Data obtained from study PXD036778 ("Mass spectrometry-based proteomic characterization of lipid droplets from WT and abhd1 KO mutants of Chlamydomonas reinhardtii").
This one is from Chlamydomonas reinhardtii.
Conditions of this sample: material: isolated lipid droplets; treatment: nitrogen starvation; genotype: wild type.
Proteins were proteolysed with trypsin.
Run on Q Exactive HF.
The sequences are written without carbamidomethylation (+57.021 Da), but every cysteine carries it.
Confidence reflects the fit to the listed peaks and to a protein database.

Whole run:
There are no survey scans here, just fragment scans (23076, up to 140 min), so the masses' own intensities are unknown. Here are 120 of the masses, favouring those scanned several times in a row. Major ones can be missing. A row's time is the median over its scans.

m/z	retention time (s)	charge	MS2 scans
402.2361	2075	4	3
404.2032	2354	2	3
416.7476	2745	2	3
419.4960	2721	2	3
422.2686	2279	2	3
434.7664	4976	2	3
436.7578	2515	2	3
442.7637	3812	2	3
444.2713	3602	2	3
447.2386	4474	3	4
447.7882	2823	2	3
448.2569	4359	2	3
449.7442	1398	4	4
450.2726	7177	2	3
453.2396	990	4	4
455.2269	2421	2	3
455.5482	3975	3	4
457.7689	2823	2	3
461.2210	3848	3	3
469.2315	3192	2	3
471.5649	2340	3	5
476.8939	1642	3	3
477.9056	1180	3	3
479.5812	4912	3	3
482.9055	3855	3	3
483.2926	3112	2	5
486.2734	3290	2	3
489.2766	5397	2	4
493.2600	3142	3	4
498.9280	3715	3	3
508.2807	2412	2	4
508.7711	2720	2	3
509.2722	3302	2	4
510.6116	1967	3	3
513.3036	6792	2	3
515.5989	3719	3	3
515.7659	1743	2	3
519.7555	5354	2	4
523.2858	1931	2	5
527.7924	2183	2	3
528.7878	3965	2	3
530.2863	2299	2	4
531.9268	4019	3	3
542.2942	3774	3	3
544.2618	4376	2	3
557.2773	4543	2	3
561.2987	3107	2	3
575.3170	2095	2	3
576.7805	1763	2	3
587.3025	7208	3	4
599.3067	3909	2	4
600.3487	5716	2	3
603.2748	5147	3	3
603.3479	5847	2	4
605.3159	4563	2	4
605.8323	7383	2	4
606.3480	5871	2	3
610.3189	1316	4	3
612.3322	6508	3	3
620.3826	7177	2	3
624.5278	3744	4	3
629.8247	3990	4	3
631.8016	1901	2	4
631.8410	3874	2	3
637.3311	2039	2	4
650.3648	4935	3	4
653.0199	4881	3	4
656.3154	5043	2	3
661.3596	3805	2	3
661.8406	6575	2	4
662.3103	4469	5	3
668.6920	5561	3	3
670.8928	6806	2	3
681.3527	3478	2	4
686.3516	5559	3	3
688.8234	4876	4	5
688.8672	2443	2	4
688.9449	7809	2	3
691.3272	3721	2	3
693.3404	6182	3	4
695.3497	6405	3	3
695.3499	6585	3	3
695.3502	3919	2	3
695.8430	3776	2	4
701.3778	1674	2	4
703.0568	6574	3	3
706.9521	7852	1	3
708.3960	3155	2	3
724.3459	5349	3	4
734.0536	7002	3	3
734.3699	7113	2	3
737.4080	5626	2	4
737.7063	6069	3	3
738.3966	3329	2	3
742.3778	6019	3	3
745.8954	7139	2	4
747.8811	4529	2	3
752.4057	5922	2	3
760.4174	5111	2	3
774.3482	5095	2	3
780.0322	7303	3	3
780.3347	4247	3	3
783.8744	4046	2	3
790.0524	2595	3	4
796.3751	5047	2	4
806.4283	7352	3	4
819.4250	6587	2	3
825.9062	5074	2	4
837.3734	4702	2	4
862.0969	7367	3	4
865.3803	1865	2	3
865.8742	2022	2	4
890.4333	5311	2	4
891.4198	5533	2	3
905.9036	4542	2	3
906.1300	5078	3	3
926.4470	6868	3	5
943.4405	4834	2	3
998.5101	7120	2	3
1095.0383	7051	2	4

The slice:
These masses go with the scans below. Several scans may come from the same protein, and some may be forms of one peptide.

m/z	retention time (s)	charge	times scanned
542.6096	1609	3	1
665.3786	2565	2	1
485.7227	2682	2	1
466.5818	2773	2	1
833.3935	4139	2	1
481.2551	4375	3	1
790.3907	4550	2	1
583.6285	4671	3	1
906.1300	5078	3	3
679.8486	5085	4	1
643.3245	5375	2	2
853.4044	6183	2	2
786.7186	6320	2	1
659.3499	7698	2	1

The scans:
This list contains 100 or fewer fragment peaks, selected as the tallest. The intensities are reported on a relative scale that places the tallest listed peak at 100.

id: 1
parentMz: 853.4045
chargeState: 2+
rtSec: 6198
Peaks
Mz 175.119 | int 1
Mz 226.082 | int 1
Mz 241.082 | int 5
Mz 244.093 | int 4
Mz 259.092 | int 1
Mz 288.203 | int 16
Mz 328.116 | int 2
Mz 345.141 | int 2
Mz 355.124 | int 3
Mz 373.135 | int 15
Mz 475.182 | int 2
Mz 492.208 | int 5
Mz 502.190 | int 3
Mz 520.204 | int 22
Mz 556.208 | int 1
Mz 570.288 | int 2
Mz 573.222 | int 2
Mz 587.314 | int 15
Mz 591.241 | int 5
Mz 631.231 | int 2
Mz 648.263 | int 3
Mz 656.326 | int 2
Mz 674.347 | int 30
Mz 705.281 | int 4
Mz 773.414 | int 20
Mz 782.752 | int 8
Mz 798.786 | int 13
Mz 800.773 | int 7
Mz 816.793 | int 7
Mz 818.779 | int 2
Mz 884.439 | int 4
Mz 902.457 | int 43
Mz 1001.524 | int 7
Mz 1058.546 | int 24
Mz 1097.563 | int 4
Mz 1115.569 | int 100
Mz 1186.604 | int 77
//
Proposed sequence: (ac)-SENFAGGVEVSPSDLR (prob. 0.99)
Peaks accounted for: y1 at 175.119; y2 at 288.203; y5 at 587.314; y6 at 674.347; y7 at 773.414; y8 at 902.457; y9 at 1001.524; y10 at 1058.546; y11 at 1115.569; y12 at 1186.604; b2 at 259.092; b3 at 373.135; b4 at 520.204; b5 at 591.241; b6 at 648.263; b7 at 705.281; y5-NH3 at 570.288; y8-H2O at 884.439; y11-H2O at 1097.563; b2-H2O at 241.082; b3-H2O at 355.124; b4-H2O at 502.190; b6-NH3 at 631.231; a3 at 345.141; a4 at 492.208; internal EN-H2O at 226.082; internal EN at 244.093

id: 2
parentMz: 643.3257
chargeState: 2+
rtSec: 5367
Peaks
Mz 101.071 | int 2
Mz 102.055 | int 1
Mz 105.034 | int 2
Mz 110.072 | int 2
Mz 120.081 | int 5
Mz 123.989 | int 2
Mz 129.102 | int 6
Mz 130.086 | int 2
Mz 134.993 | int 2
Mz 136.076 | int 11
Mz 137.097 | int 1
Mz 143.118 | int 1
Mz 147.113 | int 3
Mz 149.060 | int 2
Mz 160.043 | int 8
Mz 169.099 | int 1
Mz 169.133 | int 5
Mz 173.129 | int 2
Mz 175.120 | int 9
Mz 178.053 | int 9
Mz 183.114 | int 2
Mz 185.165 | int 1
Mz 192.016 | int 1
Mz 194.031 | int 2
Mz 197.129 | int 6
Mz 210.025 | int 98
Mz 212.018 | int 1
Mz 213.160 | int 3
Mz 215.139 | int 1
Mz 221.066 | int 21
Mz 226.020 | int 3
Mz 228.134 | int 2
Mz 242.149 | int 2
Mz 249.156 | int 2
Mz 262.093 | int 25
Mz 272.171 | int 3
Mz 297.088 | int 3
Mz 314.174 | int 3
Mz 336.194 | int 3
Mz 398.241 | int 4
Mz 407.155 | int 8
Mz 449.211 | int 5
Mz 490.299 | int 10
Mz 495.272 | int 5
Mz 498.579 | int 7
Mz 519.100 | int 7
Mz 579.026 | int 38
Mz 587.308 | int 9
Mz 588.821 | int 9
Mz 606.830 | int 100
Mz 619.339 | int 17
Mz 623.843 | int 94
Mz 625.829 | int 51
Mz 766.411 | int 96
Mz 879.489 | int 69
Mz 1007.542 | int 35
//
Proposed sequence: YDQLFETTLR (prob. 0.99)
Peaks accounted for: y1 at 175.120; y4 at 490.299; y5 at 619.339; y6 at 766.411; y7 at 879.489; y8 at 1007.542; b3 at 407.155; y8-H2O++ at 495.272; imm. Q at 101.071; imm. E at 102.055; imm. F at 120.081; imm. Y at 136.076

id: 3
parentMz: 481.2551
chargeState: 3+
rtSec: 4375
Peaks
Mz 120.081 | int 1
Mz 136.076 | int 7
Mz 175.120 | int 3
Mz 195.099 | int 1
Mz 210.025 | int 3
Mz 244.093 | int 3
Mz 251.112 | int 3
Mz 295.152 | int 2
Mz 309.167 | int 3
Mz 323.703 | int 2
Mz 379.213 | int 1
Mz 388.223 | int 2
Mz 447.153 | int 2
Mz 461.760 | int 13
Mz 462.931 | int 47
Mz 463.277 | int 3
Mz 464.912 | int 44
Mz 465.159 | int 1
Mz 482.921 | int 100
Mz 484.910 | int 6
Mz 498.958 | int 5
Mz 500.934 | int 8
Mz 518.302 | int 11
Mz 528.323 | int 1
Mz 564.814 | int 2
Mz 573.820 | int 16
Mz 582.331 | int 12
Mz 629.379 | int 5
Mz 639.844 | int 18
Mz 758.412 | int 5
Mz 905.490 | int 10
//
Proposed sequence: YDQLFETTLRR (prob. 0.90)
Peaks accounted for: y1 at 175.120; y5++ at 323.703; y6++ at 388.223; y7++ at 461.760; y8++ at 518.302; y9++ at 582.331; y10++ at 639.844; y4-NH3 at 528.323; y5-NH3 at 629.379; y6-NH3 at 758.412; y7-NH3 at 905.490; y9-NH3++ at 573.820; imm. F at 120.081; imm. Y at 136.076

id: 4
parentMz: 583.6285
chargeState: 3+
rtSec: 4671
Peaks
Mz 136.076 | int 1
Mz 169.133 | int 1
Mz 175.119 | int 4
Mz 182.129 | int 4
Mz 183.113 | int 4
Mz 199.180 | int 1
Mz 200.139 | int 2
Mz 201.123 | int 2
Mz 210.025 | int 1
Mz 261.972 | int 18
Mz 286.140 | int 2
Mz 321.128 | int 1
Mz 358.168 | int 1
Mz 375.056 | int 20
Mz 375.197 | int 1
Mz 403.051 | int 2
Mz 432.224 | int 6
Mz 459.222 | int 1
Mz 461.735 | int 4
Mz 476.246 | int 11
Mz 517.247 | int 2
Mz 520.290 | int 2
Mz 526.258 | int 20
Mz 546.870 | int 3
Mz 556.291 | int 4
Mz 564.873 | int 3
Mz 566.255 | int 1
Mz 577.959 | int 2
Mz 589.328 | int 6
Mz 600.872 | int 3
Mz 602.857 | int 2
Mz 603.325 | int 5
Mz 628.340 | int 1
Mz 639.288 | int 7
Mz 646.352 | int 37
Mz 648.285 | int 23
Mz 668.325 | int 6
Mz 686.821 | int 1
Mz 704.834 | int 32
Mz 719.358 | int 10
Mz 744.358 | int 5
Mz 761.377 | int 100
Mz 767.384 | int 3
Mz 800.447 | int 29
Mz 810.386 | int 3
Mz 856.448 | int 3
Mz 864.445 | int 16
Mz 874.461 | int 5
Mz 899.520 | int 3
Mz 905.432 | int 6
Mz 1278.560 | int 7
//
Proposed sequence: QVLIEDEWYNRQR (prob. 0.99)
Peaks accounted for: y1 at 175.119; y6++ at 461.735; y7++ at 526.258; y10++ at 704.834; y11++ at 761.377; y4-NH3 at 556.291; y5-NH3 at 719.358; y6-NH3 at 905.432; y7-H2O++ at 517.247; y9-NH3 at 1278.560; y9-H2O++ at 639.288; b7-NH3 at 810.386; a2 at 200.139; prec-NH3+++ at 577.959; imm. Y at 136.076

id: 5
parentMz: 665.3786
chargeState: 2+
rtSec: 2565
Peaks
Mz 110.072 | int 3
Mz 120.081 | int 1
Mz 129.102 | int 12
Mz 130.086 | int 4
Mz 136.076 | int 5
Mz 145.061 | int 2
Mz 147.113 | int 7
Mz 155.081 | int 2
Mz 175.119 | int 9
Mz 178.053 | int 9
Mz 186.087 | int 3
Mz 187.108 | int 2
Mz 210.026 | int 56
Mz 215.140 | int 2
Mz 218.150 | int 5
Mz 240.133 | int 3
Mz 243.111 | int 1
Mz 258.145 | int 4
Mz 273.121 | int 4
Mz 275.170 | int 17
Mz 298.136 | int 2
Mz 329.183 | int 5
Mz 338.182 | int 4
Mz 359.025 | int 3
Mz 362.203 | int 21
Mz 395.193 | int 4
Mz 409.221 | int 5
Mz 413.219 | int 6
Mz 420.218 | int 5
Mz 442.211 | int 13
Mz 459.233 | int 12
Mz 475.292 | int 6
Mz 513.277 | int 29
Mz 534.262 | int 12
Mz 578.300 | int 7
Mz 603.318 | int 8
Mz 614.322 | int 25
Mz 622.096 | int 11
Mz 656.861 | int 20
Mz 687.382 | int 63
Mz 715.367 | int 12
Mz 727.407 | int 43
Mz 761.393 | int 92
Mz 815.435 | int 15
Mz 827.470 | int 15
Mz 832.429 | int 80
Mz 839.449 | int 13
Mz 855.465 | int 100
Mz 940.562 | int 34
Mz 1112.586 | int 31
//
Proposed sequence: RQLDTIQLSGAK (prob. 0.99)
Peaks accounted for: y1 at 147.113; y2 at 218.150; y3 at 275.170; y4 at 362.203; y5 at 475.292; b4 at 513.277; b5 at 614.322; b6 at 727.407; b7 at 855.465; y1-H2O at 129.102; y1-NH3 at 130.086; y3-NH3 at 258.145; a7 at 827.470; prec-NH3++ at 656.861; internal QLS at 329.183

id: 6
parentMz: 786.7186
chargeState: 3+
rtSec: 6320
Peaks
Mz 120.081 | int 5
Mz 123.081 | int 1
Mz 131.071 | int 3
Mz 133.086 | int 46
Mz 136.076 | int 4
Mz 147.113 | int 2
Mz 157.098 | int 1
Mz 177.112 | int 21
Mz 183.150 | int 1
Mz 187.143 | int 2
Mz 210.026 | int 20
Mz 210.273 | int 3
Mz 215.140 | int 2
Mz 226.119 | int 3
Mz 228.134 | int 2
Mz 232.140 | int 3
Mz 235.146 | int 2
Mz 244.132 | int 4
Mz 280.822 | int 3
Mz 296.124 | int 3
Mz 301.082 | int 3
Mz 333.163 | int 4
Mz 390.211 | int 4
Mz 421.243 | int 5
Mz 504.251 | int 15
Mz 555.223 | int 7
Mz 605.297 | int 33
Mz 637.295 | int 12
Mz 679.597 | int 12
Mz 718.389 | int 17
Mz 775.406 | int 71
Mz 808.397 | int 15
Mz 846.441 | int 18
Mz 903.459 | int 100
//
Proposed sequence: AATYVQGGESTFELGAGLTNASGR selected as M+1 (prob. 0.90)
Peaks accounted for: y2 at 232.140; y4 at 390.211; y5 at 504.251; y6 at 605.297; y7 at 718.389; y8 at 775.406; y9 at 846.441; y10 at 903.459; b3 at 244.132; b3-H2O at 226.119; internal LT-CO at 187.143; internal LT at 215.140; internal VQ at 228.134; imm. F at 120.081; imm. Y at 136.076

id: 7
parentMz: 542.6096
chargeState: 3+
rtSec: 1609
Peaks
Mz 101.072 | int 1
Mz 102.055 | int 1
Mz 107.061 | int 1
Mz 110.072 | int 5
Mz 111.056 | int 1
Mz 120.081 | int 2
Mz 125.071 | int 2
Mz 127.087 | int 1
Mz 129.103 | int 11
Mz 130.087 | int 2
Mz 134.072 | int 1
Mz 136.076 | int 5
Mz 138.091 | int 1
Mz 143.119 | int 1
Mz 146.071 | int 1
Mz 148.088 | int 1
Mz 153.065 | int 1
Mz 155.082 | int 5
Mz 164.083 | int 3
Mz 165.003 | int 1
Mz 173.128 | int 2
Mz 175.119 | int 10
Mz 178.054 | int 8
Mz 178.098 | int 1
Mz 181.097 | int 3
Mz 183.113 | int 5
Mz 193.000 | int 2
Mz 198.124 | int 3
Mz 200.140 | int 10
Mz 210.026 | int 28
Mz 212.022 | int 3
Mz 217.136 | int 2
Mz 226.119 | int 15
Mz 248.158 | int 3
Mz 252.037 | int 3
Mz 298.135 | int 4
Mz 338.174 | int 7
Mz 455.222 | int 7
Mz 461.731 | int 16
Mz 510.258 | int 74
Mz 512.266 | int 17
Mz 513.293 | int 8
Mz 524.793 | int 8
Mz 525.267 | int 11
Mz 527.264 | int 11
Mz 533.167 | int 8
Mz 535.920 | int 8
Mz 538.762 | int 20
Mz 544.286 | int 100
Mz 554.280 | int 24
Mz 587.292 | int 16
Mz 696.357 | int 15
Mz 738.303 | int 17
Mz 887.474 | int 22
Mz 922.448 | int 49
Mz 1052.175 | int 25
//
Proposed sequence: QVPQPGPPEAAHGGAGR (prob. 0.90)
Peaks accounted for: y1 at 175.119; y6 at 554.280; y8 at 696.357; y10 at 922.448; y10++ at 461.731; y11++ at 510.258; y12++ at 538.762; y13++ at 587.292; a1 at 101.072; a2 at 200.140; imm. E at 102.055; imm. H at 110.072

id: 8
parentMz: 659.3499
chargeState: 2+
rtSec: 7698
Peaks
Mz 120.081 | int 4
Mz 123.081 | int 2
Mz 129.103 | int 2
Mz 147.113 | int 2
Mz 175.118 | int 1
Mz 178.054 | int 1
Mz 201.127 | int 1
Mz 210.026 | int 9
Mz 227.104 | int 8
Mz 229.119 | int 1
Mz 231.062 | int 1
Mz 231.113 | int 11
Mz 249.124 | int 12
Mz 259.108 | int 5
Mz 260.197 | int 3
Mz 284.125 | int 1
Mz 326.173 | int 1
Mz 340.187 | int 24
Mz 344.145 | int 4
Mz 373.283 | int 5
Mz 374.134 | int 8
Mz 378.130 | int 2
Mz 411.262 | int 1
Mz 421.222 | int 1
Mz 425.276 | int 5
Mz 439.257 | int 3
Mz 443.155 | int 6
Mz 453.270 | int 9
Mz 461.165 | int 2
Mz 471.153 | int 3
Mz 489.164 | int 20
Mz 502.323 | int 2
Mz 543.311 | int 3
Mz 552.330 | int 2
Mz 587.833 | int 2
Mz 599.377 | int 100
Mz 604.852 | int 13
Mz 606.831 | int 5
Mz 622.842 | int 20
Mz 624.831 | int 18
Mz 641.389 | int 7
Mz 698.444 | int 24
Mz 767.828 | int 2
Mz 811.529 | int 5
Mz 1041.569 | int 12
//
Proposed sequence: EFDDLVPELLK (prob. 0.99)
Peaks accounted for: y1 at 147.113; y2 at 260.197; y3 at 373.283; y4 at 502.323; y5 at 599.377; y6 at 698.444; y7 at 811.529; y1-H2O at 129.103; b2-H2O at 259.108; b3-H2O at 374.134; b4-H2O at 489.164; a2 at 249.124; internal PE at 227.104; internal DL at 229.119; internal DD at 231.062; internal VPE at 326.173; internal PEL at 340.187; internal DDL at 344.145; internal FDD at 378.130; internal LVPE at 439.257; internal PELL at 453.270; imm. F at 120.081

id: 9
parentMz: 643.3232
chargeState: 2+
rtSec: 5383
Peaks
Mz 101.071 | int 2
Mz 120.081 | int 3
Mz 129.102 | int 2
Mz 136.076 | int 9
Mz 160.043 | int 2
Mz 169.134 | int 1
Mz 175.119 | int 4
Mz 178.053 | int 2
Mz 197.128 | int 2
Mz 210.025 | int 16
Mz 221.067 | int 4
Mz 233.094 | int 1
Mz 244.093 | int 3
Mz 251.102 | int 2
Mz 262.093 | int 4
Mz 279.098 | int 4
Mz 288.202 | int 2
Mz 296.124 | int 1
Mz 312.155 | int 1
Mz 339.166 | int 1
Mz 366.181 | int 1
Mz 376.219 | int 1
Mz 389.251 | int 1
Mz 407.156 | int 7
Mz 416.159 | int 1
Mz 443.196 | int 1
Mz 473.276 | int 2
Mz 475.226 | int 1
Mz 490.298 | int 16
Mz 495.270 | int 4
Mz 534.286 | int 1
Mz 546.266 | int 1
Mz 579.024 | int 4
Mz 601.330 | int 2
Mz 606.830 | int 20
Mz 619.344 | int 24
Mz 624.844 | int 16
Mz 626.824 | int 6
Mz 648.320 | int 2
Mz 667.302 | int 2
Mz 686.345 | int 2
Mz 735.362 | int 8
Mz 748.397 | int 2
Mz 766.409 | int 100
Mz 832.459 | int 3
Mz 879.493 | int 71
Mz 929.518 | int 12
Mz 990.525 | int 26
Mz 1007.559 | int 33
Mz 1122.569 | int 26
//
The same precursor as scan 2 and at about the same time. Recurring here: that scan's b3, y1, y4, y5, y6, y7 and y8.
Proposed sequence: YDQLFETTLR (prob. 0.99)
Peaks accounted for: y1 at 175.119; y2 at 288.202; y3 at 389.251; y4 at 490.298; y5 at 619.344; y6 at 766.409; y7 at 879.493; y8 at 1007.559; y9 at 1122.569; b2 at 279.098; b3 at 407.156; b5 at 667.302; y4-NH3 at 473.276; y5-H2O at 601.330; y6-H2O at 748.397; y8-NH3 at 990.525; y8-H2O++ at 495.270; a2 at 251.102; internal DQ at 244.093; imm. Q at 101.071; imm. F at 120.081; imm. Y at 136.076

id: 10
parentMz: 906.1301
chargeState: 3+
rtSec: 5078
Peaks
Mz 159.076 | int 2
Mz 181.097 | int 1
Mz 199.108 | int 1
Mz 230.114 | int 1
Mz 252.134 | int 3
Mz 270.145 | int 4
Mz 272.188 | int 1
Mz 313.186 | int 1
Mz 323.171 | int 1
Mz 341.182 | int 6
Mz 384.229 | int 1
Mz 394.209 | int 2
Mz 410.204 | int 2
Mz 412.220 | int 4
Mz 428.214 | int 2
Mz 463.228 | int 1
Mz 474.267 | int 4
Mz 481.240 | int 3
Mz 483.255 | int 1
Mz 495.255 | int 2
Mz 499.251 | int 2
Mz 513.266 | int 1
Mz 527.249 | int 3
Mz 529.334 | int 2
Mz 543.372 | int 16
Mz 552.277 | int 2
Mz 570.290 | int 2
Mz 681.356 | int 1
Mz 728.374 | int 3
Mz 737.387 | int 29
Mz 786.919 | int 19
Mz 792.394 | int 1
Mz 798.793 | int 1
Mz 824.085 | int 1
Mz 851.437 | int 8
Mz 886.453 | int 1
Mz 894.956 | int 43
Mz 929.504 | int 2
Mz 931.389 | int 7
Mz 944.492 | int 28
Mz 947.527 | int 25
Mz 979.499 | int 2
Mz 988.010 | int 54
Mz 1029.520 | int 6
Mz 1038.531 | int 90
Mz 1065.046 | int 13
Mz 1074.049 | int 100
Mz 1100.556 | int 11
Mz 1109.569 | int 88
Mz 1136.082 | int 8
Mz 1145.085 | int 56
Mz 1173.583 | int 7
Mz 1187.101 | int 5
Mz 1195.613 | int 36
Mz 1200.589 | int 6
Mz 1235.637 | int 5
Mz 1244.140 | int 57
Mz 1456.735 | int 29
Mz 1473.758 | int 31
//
Proposed sequence: SAAPTAAATSVSEVPSVAGDSTTDVRLR (prob. 0.99)
Peaks accounted for: y4 at 543.372; y4++ at 272.188; y8 at 947.527; y8++ at 474.267; y14 at 1473.758; y14++ at 737.387; y15++ at 786.919; y16++ at 851.437; y17++ at 894.956; y18++ at 944.492; y19++ at 988.010; y20++ at 1038.531; y21++ at 1074.049; y22++ at 1109.569; y23++ at 1145.085; y24++ at 1195.613; y25++ at 1244.140; b2 at 159.076; b3 at 230.114; b5 at 428.214; b6 at 499.251; b7 at 570.290; y11-NH3 at 1173.583; y14-NH3 at 1456.735; y14-H2O++ at 728.374; y19-NH3++ at 979.499; y20-H2O++ at 1029.520; y21-H2O++ at 1065.046; y22-H2O++ at 1100.556; y23-H2O++ at 1136.082; y24-NH3++ at 1187.101; b5-H2O at 410.204; b6-H2O at 481.240; b7-H2O at 552.277; internal PT-H2O at 181.097; internal PT at 199.108; internal APT-H2O at 252.134; internal APT at 270.145; internal AAPT at 341.182; internal PTAAA at 412.220; internal PTAAAT at 513.266; internal PSVAGD at 527.249

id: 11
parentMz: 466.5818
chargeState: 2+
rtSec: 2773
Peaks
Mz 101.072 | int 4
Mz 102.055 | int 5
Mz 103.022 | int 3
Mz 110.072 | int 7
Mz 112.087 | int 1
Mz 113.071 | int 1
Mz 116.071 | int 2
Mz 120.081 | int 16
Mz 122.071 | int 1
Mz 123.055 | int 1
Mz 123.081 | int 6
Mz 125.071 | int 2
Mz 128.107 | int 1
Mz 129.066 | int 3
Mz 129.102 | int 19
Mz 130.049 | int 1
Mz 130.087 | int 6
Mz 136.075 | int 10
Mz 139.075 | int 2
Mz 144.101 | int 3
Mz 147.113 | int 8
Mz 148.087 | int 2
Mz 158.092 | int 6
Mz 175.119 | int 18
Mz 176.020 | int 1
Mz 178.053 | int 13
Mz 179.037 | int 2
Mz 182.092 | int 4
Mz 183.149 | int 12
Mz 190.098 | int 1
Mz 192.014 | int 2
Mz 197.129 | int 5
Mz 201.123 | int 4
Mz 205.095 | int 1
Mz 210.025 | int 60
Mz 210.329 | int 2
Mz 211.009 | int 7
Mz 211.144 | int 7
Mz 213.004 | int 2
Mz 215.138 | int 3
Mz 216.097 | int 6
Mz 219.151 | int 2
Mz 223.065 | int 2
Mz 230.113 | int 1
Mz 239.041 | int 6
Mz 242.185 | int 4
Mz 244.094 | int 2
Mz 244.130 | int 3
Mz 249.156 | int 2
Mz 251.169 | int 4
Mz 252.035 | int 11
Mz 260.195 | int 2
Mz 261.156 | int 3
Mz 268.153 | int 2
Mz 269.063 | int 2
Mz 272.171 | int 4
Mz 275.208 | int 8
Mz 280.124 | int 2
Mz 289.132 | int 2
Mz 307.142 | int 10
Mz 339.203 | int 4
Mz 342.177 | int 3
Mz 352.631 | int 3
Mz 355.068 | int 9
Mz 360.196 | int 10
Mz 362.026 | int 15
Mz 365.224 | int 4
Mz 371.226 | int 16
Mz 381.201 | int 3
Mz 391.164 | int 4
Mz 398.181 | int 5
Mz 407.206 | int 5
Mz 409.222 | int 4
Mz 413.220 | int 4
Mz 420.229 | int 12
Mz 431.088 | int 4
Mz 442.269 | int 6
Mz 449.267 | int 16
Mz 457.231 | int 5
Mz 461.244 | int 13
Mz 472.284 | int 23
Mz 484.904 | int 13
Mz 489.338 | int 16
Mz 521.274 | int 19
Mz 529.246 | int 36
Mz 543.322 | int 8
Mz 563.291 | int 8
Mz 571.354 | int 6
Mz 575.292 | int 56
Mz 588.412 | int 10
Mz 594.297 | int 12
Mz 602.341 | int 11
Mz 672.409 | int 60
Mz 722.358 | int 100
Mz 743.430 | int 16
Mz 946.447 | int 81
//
Proposed sequence: none found
Several fragments fit a peptide of similar m/z: LPLQSHFNTGAGR [z=3] - y1 at 175.119; b2 at 211.144; y4 at 360.196; y5 at 461.244; y6 at 575.292; y7 at 722.358; y9 at 946.447

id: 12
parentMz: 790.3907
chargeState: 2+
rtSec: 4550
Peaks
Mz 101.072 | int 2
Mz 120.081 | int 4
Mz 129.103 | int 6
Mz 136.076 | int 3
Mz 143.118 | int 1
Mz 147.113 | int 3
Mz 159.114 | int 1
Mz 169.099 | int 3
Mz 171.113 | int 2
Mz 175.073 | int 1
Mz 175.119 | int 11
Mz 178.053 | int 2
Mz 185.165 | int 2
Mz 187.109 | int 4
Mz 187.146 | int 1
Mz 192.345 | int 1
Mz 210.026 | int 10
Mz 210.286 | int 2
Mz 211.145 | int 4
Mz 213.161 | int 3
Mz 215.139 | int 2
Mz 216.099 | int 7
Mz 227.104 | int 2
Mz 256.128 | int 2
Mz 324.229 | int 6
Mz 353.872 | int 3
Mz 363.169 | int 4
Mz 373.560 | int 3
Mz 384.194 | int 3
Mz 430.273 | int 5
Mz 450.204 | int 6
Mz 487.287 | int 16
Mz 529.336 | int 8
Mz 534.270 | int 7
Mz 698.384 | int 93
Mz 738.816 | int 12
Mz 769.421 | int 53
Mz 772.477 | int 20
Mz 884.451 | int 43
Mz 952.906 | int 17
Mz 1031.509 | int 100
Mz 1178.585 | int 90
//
Proposed sequence: VSSQFFDAPNGPSVK (prob. 0.99)
Peaks accounted for: y1 at 147.113; y5 at 487.287; y7 at 698.384; y8 at 769.421; y9 at 884.451; y10 at 1031.509; y11 at 1178.585; b2 at 187.109; y1-H2O at 129.103; b2-H2O at 169.099; b3-H2O at 256.128; a2 at 159.114; internal SS at 175.073; internal SQ at 216.099; internal SQF at 363.169; imm. Q at 101.072; imm. F at 120.081

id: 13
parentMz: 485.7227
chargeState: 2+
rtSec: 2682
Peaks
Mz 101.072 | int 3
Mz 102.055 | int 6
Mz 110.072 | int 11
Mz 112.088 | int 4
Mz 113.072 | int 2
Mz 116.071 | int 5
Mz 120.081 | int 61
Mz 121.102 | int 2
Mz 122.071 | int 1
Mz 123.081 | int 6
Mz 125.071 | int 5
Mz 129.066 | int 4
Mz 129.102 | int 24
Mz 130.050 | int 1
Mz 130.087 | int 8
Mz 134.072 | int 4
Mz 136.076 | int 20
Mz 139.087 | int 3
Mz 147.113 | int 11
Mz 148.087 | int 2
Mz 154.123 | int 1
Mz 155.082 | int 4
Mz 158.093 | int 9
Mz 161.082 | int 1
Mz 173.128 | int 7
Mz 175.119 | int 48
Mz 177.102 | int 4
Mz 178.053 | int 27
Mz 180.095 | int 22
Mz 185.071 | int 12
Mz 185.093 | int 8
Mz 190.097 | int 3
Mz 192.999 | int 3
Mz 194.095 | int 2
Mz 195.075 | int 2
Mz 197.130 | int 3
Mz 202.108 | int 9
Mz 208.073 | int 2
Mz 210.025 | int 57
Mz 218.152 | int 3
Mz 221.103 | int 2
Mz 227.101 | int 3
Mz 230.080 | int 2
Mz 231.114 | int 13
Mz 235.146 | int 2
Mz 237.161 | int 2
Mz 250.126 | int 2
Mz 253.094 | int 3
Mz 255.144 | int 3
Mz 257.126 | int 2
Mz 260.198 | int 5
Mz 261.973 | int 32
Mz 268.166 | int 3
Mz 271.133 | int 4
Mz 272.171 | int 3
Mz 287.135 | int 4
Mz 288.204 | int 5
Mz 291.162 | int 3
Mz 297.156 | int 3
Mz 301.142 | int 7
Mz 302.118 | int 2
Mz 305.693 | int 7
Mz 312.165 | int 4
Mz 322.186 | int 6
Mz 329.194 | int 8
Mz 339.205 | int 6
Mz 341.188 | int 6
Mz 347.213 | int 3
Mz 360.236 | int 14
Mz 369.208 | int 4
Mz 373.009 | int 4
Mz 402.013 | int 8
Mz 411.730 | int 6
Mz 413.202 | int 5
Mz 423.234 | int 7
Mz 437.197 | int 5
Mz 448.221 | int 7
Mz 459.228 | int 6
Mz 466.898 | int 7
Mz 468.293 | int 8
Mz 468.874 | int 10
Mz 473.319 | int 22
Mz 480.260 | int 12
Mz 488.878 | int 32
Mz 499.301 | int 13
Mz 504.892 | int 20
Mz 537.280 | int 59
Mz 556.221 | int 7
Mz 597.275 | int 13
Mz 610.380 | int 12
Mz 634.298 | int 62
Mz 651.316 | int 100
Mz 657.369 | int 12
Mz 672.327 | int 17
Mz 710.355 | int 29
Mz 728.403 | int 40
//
Proposed sequence: DGFNGGTFR (prob. 0.99)
Peaks accounted for: y1 at 175.119; y2 at 322.186; y3 at 423.234; y4 at 480.260; y5 at 537.280; y6 at 651.316; y1-NH3 at 158.093; y6-NH3 at 634.298; b3-H2O at 302.118; imm. R-NH3 at 112.088; imm. F at 120.081

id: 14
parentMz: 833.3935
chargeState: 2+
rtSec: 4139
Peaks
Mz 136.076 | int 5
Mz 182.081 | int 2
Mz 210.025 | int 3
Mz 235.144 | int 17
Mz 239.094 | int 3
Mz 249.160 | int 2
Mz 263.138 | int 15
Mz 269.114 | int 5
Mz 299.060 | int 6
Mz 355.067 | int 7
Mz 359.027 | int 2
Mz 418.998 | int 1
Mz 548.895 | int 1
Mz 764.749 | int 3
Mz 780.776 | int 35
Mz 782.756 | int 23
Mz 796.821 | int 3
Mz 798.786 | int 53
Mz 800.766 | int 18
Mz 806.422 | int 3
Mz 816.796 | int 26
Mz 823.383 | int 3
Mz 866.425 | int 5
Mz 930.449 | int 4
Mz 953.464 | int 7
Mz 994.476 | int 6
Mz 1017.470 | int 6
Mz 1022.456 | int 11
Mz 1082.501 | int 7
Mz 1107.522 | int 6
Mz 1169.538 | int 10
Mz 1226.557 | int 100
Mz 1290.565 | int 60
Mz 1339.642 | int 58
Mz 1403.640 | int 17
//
Proposed sequence: VYLGSESTRSM(ox)GLSY (prob. 0.90)
Peaks accounted for: y1 at 182.081; y2 at 269.114; y9 at 1017.470; y12 at 1290.565; y13 at 1403.640; b2 at 263.138; y9-CH4SO at 953.464; y11-CH4SO at 1169.538; y13-CH4SO at 1339.642; a2 at 235.144; imm. Y at 136.076

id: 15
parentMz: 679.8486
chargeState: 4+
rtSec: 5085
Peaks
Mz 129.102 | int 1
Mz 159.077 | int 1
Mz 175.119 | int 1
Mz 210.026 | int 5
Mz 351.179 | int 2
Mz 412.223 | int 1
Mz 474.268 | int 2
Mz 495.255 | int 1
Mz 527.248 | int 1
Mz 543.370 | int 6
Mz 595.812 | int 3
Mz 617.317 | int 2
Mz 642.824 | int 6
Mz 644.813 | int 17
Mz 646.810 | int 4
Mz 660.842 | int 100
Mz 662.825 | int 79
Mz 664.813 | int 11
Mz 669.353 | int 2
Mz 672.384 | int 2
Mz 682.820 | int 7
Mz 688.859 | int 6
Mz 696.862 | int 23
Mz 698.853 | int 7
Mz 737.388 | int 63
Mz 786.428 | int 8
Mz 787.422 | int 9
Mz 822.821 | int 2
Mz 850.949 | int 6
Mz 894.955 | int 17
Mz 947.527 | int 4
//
The same neutral mass as scan 10, at another charge and at about the same time. Shared peaks include that scan's b2, y4, y8, y8++, y14++ and y17++.
Proposed sequence: SAAPTAAATSVSEVPSVAGDSTTDVRLR (prob. 0.90)
Peaks accounted for: y1 at 175.119; y4 at 543.370; y8 at 947.527; y8++ at 474.268; y11++ at 595.812; y13++ at 688.859; y14++ at 737.388; y17++ at 894.955; b2 at 159.077; internal PTAAA at 412.223; internal PSVAGD at 527.248

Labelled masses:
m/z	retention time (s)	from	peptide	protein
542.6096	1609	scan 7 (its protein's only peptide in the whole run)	QVPQPGPPEAAHGGAGR	Uncharacterized protein (A0A2K3E7D6) (rests on one peptide)
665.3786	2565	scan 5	RQLDTIQLSGAK	Uncharacterized protein (A8IWT7)
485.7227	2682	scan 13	DGFNGGTFR	Bacterial surface antigen (D15) domain-containing protein (A0A2K3DRJ6)
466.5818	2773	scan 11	no label	-
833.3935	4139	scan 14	VYLGSESTRSM(ox)GLSY	psaC
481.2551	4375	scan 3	YDQLFETTLRR	MICOS complex subunit MIC10 (A8JHD6)
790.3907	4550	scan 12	VSSQFFDAPNGPSVK	Uncharacterized protein (A8JFK6)
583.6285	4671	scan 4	QVLIEDEWYNRQR	Uncharacterized protein (A8JFK6)
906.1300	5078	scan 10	SAAPTAAATSVSEVPSVAGDSTTDVRLR	Uncharacterized protein (A8IWT7)
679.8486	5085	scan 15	SAAPTAAATSVSEVPSVAGDSTTDVRLR	Uncharacterized protein (A8IWT7)
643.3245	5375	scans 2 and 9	YDQLFETTLR	MICOS complex subunit MIC10 (A8JHD6)
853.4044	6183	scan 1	(ac)-SENFAGGVEVSPSDLR	Uncharacterized protein (A8IWT7)
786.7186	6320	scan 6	AATYVQGGESTFELGAGLTNASGR selected as M+1	Bacterial surface antigen (D15) domain-containing protein (A0A2K3DRJ6)
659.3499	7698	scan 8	EFDDLVPELLK	MICOS complex subunit MIC10 (A8JHD6)

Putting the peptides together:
- Scans 1, 5, 10 and 15: 3 peptides of Uncharacterized protein (CHLRE_03g196900v5, A8IWT7). These scans cover residues 2-17, 149-176 and 208-219 of its 257 residues.
- Scans 2, 3, 8 and 9: 3 peptides of MICOS complex subunit MIC10 (CHLRE_12g515150v5, A8JHD6). These scans cover residues 17-27 and 71-81 of its 83 residues.
- Scans 4 and 12: 2 peptides of Uncharacterized protein (CHLRE_06g293850v5, A8JFK6). These scans cover residues 27-54 of its 279 residues.
- Scans 6 and 13: 2 peptides of Bacterial surface antigen (D15) domain-containing protein (CHLRE_06g308900v5, A0A2K3DRJ6). These scans cover residues 70-78 and 151-174 of its 541 residues.